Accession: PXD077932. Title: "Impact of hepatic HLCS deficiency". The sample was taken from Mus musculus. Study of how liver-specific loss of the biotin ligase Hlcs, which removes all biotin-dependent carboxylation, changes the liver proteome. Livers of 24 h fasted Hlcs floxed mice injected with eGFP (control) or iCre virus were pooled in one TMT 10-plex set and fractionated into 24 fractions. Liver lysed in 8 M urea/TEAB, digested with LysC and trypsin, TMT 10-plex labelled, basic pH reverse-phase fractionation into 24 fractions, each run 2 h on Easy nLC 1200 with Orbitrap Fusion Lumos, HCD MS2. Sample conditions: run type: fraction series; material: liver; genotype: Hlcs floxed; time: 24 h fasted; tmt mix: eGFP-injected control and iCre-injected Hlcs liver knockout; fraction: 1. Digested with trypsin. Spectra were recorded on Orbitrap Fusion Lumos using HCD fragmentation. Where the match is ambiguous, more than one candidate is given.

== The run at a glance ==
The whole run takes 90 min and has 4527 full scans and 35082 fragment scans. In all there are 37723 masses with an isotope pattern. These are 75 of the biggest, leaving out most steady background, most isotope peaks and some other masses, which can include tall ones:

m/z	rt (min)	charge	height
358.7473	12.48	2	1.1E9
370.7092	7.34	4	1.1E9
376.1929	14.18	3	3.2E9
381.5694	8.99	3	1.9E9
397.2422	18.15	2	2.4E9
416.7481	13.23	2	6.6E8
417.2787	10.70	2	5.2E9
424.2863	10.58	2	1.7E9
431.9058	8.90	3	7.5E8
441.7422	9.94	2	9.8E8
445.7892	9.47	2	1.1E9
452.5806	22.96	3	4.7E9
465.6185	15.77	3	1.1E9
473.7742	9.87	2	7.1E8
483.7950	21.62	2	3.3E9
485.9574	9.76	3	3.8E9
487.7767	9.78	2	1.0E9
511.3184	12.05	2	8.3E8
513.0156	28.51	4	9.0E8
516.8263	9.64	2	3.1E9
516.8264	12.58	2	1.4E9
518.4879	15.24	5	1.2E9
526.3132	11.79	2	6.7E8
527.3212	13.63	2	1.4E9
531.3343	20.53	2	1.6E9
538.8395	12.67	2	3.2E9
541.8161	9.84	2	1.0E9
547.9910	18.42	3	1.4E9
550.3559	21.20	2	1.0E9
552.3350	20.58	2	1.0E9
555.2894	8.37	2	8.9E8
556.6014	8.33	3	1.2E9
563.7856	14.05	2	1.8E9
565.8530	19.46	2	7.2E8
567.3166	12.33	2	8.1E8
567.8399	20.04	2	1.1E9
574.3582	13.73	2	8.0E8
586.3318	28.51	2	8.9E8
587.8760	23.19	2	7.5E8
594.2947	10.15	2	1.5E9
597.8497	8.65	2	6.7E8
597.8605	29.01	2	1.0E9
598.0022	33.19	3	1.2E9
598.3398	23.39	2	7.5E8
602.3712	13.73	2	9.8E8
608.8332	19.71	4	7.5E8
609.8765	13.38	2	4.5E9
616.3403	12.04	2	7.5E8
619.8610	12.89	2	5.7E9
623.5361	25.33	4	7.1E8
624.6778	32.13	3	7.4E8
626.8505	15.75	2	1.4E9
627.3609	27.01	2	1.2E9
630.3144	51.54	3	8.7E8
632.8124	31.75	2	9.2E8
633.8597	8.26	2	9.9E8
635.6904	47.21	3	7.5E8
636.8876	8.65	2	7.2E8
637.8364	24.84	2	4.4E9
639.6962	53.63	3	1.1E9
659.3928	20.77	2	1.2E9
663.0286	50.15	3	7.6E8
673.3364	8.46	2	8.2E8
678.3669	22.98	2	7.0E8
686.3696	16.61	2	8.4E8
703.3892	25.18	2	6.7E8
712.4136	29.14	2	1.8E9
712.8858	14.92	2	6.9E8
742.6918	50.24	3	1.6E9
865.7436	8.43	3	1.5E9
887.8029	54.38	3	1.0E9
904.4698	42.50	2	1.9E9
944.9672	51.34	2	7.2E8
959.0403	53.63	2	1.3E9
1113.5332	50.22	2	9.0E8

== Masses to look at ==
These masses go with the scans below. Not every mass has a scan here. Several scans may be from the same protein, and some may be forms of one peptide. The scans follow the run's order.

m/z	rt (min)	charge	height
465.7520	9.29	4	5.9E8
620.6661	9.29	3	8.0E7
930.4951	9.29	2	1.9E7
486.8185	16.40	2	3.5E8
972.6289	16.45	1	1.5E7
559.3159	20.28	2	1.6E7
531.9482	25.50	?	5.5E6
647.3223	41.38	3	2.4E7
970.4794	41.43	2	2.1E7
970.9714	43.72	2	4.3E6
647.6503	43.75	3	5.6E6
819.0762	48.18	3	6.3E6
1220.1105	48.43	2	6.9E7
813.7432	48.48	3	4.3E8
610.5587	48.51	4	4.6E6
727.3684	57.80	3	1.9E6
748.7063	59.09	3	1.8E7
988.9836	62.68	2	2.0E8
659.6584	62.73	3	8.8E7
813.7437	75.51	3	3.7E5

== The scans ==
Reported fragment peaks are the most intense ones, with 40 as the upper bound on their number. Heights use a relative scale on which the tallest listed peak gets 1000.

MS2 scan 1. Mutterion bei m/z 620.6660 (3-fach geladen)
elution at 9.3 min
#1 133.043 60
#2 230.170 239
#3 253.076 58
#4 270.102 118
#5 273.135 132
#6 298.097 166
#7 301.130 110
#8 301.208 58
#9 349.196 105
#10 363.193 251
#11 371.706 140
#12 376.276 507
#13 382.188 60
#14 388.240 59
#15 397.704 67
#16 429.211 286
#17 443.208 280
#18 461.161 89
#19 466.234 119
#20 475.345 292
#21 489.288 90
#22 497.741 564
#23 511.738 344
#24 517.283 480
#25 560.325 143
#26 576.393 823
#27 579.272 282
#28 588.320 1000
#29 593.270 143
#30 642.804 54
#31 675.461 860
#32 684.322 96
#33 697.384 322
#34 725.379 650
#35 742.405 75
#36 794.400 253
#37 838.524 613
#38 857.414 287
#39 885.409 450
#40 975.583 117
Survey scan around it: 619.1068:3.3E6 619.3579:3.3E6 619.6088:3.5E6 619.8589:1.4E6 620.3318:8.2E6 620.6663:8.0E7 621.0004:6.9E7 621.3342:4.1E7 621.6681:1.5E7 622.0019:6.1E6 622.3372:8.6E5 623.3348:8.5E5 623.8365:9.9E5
Proposed peptide: (+229.16)-ASEAHC(+57.02)HYVTVK(+229.16), probability 99%
Matched peaks: 133.04 is Imm-C(cam), 230.17 is cleaved tag, 270.10 is internal HC(+57.02)-CO, 273.14 is internal HY-CO, 298.10 is internal HC(+57.02), 301.13 is internal HY, 301.21 is b1, 363.19 is b5^2, 376.28 is y1, 388.24 is b2, 443.21 is b6^2, 461.16 is internal C(+57.02)HY, 475.35 is y2, 489.29 is a3, 511.74 is b7^2, 517.28 is b3, 560.33 is a4, 576.39 is y3, 588.32 is b4, 593.27 is b8^2, 642.80 is b9^2, 675.46 is y4, 684.32 is b10-H2O^2, 697.38 is a5, 725.38 is b5, 838.52 is y5, 857.41 is a6, 885.41 is b6, 975.58 is y6

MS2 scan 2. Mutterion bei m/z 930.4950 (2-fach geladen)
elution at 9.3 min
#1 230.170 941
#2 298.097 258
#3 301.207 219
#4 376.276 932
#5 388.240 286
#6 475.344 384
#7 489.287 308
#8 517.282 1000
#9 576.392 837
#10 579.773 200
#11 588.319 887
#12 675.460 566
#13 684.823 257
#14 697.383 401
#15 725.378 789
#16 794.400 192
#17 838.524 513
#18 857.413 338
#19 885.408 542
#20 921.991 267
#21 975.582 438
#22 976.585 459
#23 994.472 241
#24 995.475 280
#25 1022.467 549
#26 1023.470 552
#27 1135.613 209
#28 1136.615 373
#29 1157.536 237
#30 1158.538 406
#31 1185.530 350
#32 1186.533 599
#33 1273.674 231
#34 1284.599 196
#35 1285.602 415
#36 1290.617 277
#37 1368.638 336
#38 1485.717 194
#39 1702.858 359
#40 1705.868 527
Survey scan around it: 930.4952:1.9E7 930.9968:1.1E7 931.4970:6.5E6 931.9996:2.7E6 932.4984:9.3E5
Same neutral mass as scan 1, at another charge and at about the same time. The peaks in common include scan 1's b5, b6, y1, y2, y3, y4, y5 and y6.
Proposed peptide: (+229.16)-ASEAHC(+57.02)HYVTVK(+229.16), probability 99%
Matched peaks: 230.17 is cleaved tag, 298.10 is internal HC(+57.02), 301.21 is b1, 376.28 is y1, 388.24 is b2, 475.34 is y2, 489.29 is a3, 517.28 is b3, 576.39 is y3, 588.32 is b4, 675.46 is y4, 697.38 is a5, 725.38 is b5, 838.52 is y5, 857.41 is a6, 885.41 is b6, 921.99 is precursor-NH3^2, 975.58 is y6, 976.59 is y6 iso1, 994.47 is a7, 995.48 is a7 iso1, 1022.47 is b7, 1023.47 is b7 iso1, 1135.61 is y7, 1157.54 is a8, 1185.53 is b8, 1284.60 is b9

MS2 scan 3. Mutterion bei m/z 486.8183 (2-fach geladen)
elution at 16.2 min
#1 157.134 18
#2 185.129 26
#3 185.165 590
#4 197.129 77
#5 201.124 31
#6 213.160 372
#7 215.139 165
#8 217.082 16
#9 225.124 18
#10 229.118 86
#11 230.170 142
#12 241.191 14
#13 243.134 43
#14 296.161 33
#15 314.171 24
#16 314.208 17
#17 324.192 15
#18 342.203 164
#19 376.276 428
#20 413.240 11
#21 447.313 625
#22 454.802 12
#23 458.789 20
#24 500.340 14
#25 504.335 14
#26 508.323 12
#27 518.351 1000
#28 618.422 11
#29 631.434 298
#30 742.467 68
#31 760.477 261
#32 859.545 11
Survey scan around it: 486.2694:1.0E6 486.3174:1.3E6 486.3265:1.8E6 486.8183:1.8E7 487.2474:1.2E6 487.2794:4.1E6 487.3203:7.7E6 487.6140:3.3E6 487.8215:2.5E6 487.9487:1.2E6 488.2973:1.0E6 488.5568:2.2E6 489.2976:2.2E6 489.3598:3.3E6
Proposed peptide: LVEIAAK(+229.16), probability 99%
Matched peaks: 157.13 is internal IA-CO, 185.13 is internal IA, 185.17 is a2, 201.12 is internal VE-CO, 213.16 is b2, 215.14 is internal EI-CO, 225.12 is internal EI-H2O, 229.12 is internal VE, 230.17 is cleaved tag, 243.13 is internal EI, 296.16 is internal EIA-H2O, 314.17 is internal EIA, 314.21 is a3, 324.19 is b3-H2O, 342.20 is b3, 376.28 is y1, 413.24 is internal VEIA, 447.31 is y2, 500.34 is y3-H2O, 518.35 is y3, 631.43 is y4, 742.47 is y5-H2O, 760.48 is y5, 859.55 is y6

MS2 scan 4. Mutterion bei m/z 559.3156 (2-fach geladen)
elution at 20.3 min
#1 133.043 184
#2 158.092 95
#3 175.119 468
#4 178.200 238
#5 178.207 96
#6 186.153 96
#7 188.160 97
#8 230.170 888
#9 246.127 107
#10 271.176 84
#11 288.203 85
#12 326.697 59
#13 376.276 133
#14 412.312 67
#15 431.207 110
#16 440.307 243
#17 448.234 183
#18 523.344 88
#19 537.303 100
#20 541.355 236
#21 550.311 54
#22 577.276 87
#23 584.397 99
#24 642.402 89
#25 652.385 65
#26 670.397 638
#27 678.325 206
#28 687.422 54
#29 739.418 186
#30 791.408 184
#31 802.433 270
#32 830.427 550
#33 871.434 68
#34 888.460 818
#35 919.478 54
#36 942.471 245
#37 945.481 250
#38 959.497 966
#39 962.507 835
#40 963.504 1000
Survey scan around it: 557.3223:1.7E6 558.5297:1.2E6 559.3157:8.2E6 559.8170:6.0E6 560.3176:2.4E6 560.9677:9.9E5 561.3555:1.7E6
Proposed peptide: (+229.16)-PLTEC(+57.02)IR, probability 90%
Matched peaks: 133.04 is Imm-C(cam), 158.09 is y1-NH3, 175.12 is y1, 230.17 is cleaved tag, 271.18 is y2-NH3, 288.20 is y2, 412.31 is a2, 431.21 is y3-NH3, 440.31 is b2, 448.23 is y3, 523.34 is b3-H2O, 541.36 is b3, 550.31 is precursor-H2O^2, 577.28 is y4, 642.40 is a4, 652.39 is b4-H2O, 670.40 is b4, 678.33 is y5, 791.41 is y6, 802.43 is a5, 830.43 is b5

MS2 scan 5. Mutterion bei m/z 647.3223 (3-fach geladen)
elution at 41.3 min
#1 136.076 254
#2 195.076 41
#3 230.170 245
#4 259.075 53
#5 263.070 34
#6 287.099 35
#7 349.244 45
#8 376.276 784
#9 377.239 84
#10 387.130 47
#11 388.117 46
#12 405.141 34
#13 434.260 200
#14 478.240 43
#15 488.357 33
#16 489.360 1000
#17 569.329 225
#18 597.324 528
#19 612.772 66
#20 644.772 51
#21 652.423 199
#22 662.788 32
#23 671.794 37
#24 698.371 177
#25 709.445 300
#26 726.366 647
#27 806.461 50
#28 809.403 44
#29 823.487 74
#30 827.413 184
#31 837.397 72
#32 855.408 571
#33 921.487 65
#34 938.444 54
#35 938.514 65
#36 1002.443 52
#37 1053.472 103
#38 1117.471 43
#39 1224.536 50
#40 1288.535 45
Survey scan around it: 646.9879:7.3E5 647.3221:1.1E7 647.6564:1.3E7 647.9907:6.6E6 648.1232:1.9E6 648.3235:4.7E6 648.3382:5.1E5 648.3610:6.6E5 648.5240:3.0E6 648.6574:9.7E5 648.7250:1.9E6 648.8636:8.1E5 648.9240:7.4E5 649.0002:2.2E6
Proposed peptide: (+229.16)-FGYEEM(+15.99)DNGYLK(+229.16), probability 99%
Matched peaks: 136.08 is Imm-Y, 230.17 is cleaved tag, 263.07 is internal M(+15.99)D, 287.10 is internal DNG, 349.24 is a1, 376.28 is y1, 377.24 is b1, 434.26 is b2, 489.36 is y2, 569.33 is a3, 597.32 is b3, 652.42 is y3, 698.37 is a4, 709.45 is y4, 726.37 is b4, 806.46 is y5-NH3, 823.49 is y5, 827.41 is a5, 837.40 is b5-H2O, 855.41 is b5, 921.49 is y6-NH3, 938.44 is b6-CH4SO, 938.51 is y6, 1002.44 is b6, 1053.47 is b7-CH4SO, 1117.47 is b7, 1224.54 is b9-CH4SO, 1288.54 is b9

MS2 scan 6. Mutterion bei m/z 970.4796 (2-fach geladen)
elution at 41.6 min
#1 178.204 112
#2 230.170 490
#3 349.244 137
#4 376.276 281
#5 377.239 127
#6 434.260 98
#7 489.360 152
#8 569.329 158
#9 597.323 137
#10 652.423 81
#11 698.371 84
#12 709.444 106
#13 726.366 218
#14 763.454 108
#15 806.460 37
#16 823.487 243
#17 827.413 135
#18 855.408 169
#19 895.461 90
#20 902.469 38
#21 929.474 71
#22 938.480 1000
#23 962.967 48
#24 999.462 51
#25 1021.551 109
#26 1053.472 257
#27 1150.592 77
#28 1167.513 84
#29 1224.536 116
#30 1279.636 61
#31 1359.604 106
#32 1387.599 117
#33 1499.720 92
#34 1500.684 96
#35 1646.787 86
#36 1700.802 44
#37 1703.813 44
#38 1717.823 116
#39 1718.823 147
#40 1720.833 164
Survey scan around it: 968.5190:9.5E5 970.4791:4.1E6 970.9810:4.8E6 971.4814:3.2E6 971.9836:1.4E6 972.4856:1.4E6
The same neutral mass as scan 5, at another charge and at about the same time. Shared peaks include scan 5's b3, b4, b5, y1, y2, y3, y4 and y5.
Proposed peptide: (+229.16)-FGYEEM(+15.99)DNGYLK(+229.16), probability 99%
Matched peaks: 230.17 is cleaved tag, 349.24 is a1, 376.28 is y1, 377.24 is b1, 434.26 is b2, 489.36 is y2, 569.33 is a3, 597.32 is b3, 652.42 is y3, 698.37 is a4, 709.44 is y4, 726.37 is b4, 806.46 is y5-NH3, 823.49 is y5, 827.41 is a5, 855.41 is b5, 938.48 is precursor-CH4SO^2, 1021.55 is y7-CH4SO, 1053.47 is b7-CH4SO, 1150.59 is y8-CH4SO, 1167.51 is b8-CH4SO, 1224.54 is b9-CH4SO, 1279.64 is y9-CH4SO, 1387.60 is b10-CH4SO, 1499.72 is y11-CH4SO, 1500.68 is b11-CH4SO

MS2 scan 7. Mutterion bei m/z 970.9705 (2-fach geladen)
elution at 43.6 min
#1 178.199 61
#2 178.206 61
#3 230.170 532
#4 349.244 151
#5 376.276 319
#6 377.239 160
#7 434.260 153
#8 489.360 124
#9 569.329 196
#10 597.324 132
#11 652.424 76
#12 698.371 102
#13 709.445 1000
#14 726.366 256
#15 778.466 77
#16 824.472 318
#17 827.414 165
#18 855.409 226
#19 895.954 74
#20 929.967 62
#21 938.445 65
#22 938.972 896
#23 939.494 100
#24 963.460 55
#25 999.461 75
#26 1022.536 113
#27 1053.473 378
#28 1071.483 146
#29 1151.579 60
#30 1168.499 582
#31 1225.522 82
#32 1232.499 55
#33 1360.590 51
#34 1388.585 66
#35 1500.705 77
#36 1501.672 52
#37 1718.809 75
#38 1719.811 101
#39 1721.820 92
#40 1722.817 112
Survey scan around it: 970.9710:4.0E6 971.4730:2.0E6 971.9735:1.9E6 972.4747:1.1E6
Against scan 5, the neutral mass is about 0.98 Da heavier. The peaks in common include scan 5's b2, b3, b4, b5, y1, y2, y3 and y4. Moved by the same mass: scan 5's y5 to 824.47, y6 to 939.49.
Proposed peptide: (+229.16)-FGYEEM(+15.99)DN(+0.98)GYLK(+229.16), probability 99%
Matched peaks: 230.17 is cleaved tag, 349.24 is a1, 376.28 is y1, 377.24 is b1, 434.26 is b2, 489.36 is y2, 569.33 is a3, 597.32 is b3, 652.42 is y3, 698.37 is a4, 709.45 is y4, 726.37 is b4, 824.47 is y5, 827.41 is a5, 855.41 is b5, 938.45 is b6-CH4SO, 938.97 is precursor-CH4SO^2, 939.49 is y6, 1022.54 is y7-CH4SO, 1053.47 is b7-CH4SO, 1151.58 is y8-CH4SO, 1168.50 is b8-CH4SO, 1225.52 is b9-CH4SO, 1232.50 is b8, 1388.59 is b10-CH4SO, 1500.71 is y11-CH4SO, 1501.67 is b11-CH4SO

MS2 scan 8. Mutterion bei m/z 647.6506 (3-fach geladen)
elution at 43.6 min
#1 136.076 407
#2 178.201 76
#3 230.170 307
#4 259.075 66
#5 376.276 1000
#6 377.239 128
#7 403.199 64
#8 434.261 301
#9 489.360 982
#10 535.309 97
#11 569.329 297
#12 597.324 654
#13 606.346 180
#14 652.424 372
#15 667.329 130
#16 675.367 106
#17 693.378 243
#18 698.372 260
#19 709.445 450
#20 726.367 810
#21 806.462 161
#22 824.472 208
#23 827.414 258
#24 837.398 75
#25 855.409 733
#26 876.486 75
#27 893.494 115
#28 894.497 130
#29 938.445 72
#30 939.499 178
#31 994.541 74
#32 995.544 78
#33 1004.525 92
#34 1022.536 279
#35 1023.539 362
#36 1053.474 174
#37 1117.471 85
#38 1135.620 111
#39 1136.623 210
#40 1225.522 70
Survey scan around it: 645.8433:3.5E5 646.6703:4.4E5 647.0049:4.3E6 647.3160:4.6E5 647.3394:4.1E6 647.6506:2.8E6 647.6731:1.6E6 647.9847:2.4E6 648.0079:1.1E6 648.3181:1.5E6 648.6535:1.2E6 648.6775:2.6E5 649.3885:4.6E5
The same neutral mass as scan 7, in a different charge state and at about the same time. The peaks in common include that scan's b4, b5, y1, y2, y3, y4, y5 and y6.
Proposed peptide: (+229.16)-FGYEEM(+15.99)DN(+0.98)GYLK(+229.16), probability 99%
Matched peaks: 136.08 is Imm-Y, 230.17 is cleaved tag, 376.28 is y1, 377.24 is b1, 434.26 is b2, 489.36 is y2, 569.33 is a3, 597.32 is b3, 652.42 is y3, 698.37 is a4, 709.45 is y4, 726.37 is b4, 824.47 is y5, 827.41 is a5, 837.40 is b5-H2O, 855.41 is b5, 938.45 is b6-CH4SO, 939.50 is y6, 1022.54 is y7-CH4SO, 1053.47 is b7-CH4SO, 1117.47 is b7, 1225.52 is b9-CH4SO

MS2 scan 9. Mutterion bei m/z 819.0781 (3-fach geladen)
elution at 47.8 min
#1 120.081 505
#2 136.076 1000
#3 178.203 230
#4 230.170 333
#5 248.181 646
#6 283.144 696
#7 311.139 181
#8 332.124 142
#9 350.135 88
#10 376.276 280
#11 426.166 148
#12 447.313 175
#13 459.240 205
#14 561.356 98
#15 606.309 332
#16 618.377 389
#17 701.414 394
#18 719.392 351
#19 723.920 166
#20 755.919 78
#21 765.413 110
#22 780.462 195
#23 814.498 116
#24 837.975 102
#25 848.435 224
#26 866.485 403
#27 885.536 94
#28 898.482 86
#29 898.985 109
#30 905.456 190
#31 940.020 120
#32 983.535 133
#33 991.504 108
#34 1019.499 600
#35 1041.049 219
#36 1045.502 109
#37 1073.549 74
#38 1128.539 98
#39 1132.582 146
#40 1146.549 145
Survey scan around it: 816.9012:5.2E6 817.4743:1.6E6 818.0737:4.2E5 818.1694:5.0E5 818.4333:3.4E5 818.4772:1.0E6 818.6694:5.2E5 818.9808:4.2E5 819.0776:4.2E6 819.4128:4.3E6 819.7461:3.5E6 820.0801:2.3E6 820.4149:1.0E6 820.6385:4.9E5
Proposed peptide: (+229.16)-GGDFLEGNIITGAQM(+31.99)SQVNSR, probability 35%
Matched peaks: 120.08 is Imm-F, 230.17 is cleaved tag, 459.24 is b3, 606.31 is b4, 719.39 is b5, 848.44 is b6, 905.46 is b7, 991.50 is a8, 1019.50 is b8, 1132.58 is b9

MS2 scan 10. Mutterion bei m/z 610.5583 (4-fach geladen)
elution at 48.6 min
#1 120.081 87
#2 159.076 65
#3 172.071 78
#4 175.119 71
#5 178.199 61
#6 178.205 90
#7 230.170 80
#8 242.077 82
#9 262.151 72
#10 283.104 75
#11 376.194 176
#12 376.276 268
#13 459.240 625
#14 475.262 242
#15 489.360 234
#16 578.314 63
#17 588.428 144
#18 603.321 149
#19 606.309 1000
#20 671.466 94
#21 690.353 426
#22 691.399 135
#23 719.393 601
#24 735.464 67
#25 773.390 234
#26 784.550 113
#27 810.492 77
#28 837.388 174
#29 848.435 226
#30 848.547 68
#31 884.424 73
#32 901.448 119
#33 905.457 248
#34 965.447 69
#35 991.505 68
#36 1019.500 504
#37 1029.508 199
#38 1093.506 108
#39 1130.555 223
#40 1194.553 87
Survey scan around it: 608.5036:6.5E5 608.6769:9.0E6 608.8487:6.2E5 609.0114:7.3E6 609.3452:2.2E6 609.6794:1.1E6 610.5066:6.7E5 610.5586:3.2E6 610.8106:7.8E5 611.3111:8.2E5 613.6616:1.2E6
Proposed peptide: (+229.16)-GGDFLEGNIITGAQM(+15.99)SQVNSR, probability 99%
Matched peaks: 120.08 is Imm-F, 159.08 is internal TG, 172.07 is internal GN, 175.12 is y1, 230.17 is cleaved tag, 262.15 is y2, 376.19 is y3, 459.24 is b3, 475.26 is y4, 578.31 is a4, 603.32 is y5, 606.31 is b4, 690.35 is y6, 691.40 is a5, 719.39 is b5, 773.39 is y7-CH4SO, 837.39 is y7, 848.44 is b6, 901.45 is y8-CH4SO, 905.46 is b7, 965.45 is y8, 991.51 is a8, 1019.50 is b8, 1029.51 is y10-CH4SO, 1093.51 is y10, 1130.56 is y11-CH4SO, 1194.55 is y11

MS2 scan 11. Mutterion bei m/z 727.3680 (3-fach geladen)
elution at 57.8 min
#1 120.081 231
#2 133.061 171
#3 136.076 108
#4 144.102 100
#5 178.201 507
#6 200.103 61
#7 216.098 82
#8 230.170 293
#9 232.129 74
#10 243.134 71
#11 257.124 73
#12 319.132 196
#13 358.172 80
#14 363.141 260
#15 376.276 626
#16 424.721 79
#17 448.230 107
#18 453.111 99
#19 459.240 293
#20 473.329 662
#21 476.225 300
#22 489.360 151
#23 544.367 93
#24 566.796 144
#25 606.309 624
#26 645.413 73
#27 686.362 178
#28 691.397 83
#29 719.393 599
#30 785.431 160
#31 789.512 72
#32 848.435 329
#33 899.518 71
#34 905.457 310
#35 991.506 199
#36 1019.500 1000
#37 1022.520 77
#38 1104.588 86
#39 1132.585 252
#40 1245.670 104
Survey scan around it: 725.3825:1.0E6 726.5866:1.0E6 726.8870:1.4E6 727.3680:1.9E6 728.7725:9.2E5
Relative to scan 10, this peptide measures about 259.12 Da lighter. The peaks in common include that scan's b3, b4, b5, b6, b7 and b8.
Proposed peptide: (+229.16)-GGDFLEGNIITGAQMSQVN, probability 99%
Matched peaks: 120.08 is Imm-F, 133.06 is y1, 200.10 is internal AQ, 216.10 is internal SQ, 230.17 is cleaved tag, 232.13 is y2, 243.13 is internal LE, 257.12 is internal GAQ, 358.17 is internal TGAQ, 459.24 is b3, 606.31 is b4, 691.40 is a5, 719.39 is b5, 848.44 is b6, 905.46 is b7, 991.51 is a8, 1019.50 is b8, 1104.59 is a9, 1132.59 is b9, 1245.67 is b10

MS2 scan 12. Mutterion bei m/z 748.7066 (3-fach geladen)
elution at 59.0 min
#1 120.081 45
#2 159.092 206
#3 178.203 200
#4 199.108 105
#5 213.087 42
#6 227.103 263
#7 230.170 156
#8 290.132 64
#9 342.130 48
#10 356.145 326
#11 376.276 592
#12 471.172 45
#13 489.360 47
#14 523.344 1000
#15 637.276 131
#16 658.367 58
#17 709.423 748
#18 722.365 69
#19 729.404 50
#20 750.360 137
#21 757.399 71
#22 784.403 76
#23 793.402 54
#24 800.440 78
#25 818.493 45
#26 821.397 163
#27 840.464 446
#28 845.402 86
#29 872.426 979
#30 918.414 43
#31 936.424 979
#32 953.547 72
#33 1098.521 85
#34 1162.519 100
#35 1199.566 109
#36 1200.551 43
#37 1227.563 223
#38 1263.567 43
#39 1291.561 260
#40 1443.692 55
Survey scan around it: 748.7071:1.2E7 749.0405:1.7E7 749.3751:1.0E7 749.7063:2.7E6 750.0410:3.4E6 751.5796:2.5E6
Proposed peptide: M(+15.99)REFGIADPEEIMWFK(+229.16), probability 99%
Matched peaks: 120.08 is Imm-F, 159.09 is Imm-W, 199.11 is internal PE-CO, 213.09 is internal DP, 227.10 is internal PE, 230.17 is cleaved tag, 342.13 is internal DPE, 356.15 is internal PEE, 376.28 is y1, 471.17 is internal DPEE, 523.34 is y2, 637.28 is b5, 709.42 is y3, 722.37 is a6, 750.36 is b6, 757.40 is b7-CH4SO, 793.40 is a7, 821.40 is b7, 840.46 is y4, 872.43 is b8-CH4SO, 918.41 is b8-H2O, 936.42 is b8, 953.55 is y5, 1098.52 is b10-CH4SO, 1162.52 is b10, 1227.56 is b11-CH4SO, 1263.57 is a11, 1291.56 is b11

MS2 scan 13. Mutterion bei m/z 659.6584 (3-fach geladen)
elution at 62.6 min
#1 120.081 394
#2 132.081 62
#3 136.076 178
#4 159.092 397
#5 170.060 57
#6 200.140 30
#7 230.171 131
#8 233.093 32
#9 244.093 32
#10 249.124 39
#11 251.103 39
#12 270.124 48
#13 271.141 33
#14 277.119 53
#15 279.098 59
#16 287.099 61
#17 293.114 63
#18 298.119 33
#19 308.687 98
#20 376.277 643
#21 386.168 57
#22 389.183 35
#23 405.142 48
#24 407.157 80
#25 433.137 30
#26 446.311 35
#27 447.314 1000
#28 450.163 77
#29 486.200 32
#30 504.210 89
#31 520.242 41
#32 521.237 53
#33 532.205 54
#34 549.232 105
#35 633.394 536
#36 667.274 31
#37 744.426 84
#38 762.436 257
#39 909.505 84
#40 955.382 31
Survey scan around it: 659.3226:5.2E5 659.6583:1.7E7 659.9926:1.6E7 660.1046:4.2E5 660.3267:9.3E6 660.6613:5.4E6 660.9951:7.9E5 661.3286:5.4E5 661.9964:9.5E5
Proposed peptide: YDGNVYENLFEWAK(+229.16), probability 99%
Matched peaks: 120.08 is Imm-F, 136.08 is Imm-Y, 159.09 is Imm-W, 230.17 is cleaved tag, 244.09 is internal EN, 249.12 is internal FE-CO, 251.10 is a2, 271.14 is internal GNV, 277.12 is internal FE, 279.10 is b2, 287.10 is internal DGN, 293.11 is internal YE, 308.69 is y3-NH3^2, 376.28 is y1, 386.17 is internal DGNV, 407.16 is internal YEN, 433.14 is b4-NH3, 447.31 is y2, 450.16 is b4, 520.24 is internal YENL, 521.24 is a5, 532.21 is b5-NH3, 549.23 is b5, 633.39 is y3, 744.43 is y4-H2O, 762.44 is y4, 909.51 is y5, 955.38 is b8

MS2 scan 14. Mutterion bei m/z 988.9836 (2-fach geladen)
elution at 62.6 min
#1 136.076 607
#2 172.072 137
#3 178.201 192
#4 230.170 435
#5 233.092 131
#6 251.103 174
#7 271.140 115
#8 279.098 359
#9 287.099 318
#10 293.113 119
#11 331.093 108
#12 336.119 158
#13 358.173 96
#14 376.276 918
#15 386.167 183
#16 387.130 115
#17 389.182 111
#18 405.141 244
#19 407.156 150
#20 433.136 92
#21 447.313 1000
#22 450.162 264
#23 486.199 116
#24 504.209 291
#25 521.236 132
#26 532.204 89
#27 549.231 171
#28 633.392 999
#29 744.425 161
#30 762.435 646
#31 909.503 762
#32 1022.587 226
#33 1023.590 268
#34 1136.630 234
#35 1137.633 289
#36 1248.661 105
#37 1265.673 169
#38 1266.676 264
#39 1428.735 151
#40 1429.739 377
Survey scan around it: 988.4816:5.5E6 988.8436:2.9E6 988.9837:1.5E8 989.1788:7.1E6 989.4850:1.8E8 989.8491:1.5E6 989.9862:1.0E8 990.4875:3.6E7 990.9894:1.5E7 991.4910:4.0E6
The same neutral mass as scan 13, at another charge and at about the same time. The peaks in common include scan 13's b2, b4, b5, y1, y2, y3, y4 and y5.
Proposed peptide: YDGNVYENLFEWAK(+229.16), probability 99%
Matched peaks: 136.08 is Imm-Y, 172.07 is internal GN, 230.17 is cleaved tag, 251.10 is a2, 271.14 is internal GNV, 279.10 is b2, 287.10 is internal DGN, 293.11 is internal YE, 336.12 is b3, 376.28 is y1, 386.17 is internal DGNV, 407.16 is internal YEN, 433.14 is b4-NH3, 447.31 is y2, 450.16 is b4, 521.24 is a5, 532.20 is b5-NH3, 549.23 is b5, 633.39 is y3, 744.43 is y4-H2O, 762.44 is y4, 909.50 is y5, 1022.59 is y6, 1023.59 is y6 iso1, 1136.63 is y7, 1137.63 is y7 iso1, 1265.67 is y8, 1428.74 is y9

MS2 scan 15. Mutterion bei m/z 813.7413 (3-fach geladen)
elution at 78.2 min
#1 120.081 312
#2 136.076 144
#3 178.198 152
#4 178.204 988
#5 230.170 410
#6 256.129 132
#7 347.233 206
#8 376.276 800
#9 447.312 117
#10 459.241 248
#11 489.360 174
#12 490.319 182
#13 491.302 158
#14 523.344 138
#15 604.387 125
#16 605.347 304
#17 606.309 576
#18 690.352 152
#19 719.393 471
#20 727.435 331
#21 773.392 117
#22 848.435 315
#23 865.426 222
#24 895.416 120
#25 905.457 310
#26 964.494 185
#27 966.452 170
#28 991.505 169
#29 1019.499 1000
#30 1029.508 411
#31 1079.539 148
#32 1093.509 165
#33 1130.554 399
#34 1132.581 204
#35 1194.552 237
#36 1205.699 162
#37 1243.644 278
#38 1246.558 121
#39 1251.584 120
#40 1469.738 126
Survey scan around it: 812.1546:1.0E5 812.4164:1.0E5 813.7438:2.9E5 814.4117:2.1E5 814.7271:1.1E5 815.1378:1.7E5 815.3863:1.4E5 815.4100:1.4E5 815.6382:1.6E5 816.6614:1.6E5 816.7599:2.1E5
The same neutral mass as scan 10, at another charge, but 30 min later. The peaks in common include that scan's b4, b5, b6, b7, b8, y6, y10 and y11.
Proposed peptide: (+229.16)-GGDFLEGNIITGAQM(+15.99)SQVNSR, probability 99%
Matched peaks: 120.08 is Imm-F, 230.17 is cleaved tag, 459.24 is b3, 606.31 is b4, 690.35 is y6, 719.39 is b5, 773.39 is y7-CH4SO, 848.44 is b6, 905.46 is b7, 991.51 is a8, 1019.50 is b8, 1029.51 is y10-CH4SO, 1093.51 is y10, 1130.55 is y11-CH4SO, 1132.58 is b9, 1194.55 is y11, 1243.64 is y12-CH4SO

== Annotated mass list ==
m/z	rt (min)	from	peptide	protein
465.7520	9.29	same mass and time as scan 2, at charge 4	(+229.16)-ASEAHC(+57.02)HYVTVK(+229.16)	Acox1
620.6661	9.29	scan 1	(+229.16)-ASEAHC(+57.02)HYVTVK(+229.16)	Acox1
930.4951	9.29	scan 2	(+229.16)-ASEAHC(+57.02)HYVTVK(+229.16)	Acox1
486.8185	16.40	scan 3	LVEIAAK(+229.16)	Acox1
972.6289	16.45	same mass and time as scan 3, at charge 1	LVEIAAK(+229.16)	Acox1
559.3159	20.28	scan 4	(+229.16)-PLTEC(+57.02)IR	-
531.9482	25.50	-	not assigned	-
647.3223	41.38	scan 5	(+229.16)-FGYEEM(+15.99)DNGYLK(+229.16)	Acox1
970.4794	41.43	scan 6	(+229.16)-FGYEEM(+15.99)DNGYLK(+229.16)	Acox1
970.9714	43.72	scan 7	(+229.16)-FGYEEM(+15.99)DN(+0.98)GYLK(+229.16)	Acox1
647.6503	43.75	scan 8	(+229.16)-FGYEEM(+15.99)DN(+0.98)GYLK(+229.16)	Acox1
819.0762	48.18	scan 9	(+229.16)-GGDFLEGNIITGAQM(+31.99)SQVNSR (only a guess)	Acox1, if the peptide is right
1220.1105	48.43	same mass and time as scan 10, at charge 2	(+229.16)-GGDFLEGNIITGAQM(+15.99)SQVNSR	Acox1
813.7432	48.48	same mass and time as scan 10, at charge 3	(+229.16)-GGDFLEGNIITGAQM(+15.99)SQVNSR	Acox1
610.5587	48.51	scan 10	(+229.16)-GGDFLEGNIITGAQM(+15.99)SQVNSR	Acox1
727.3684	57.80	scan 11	(+229.16)-GGDFLEGNIITGAQMSQVN	Acox1
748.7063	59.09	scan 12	M(+15.99)REFGIADPEEIMWFK(+229.16)	Acox1
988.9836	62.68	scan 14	YDGNVYENLFEWAK(+229.16)	Acox1
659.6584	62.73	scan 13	YDGNVYENLFEWAK(+229.16)	Acox1
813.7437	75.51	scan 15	(+229.16)-GGDFLEGNIITGAQM(+15.99)SQVNSR	Acox1

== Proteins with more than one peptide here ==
- Scans 1, 2, 3, 5, 6, 7, 8, 10, 11, 12, 13, 14 and 15: 7 peptides of Peroxisomal acyl-coenzyme A oxidase 1 (Acox1, Q9R0H0). These scans cover residues 74-89, 230-241, 494-500, 526-537, 571-591 and 624-637 of its 661 residues. Scan 9 may belong here too.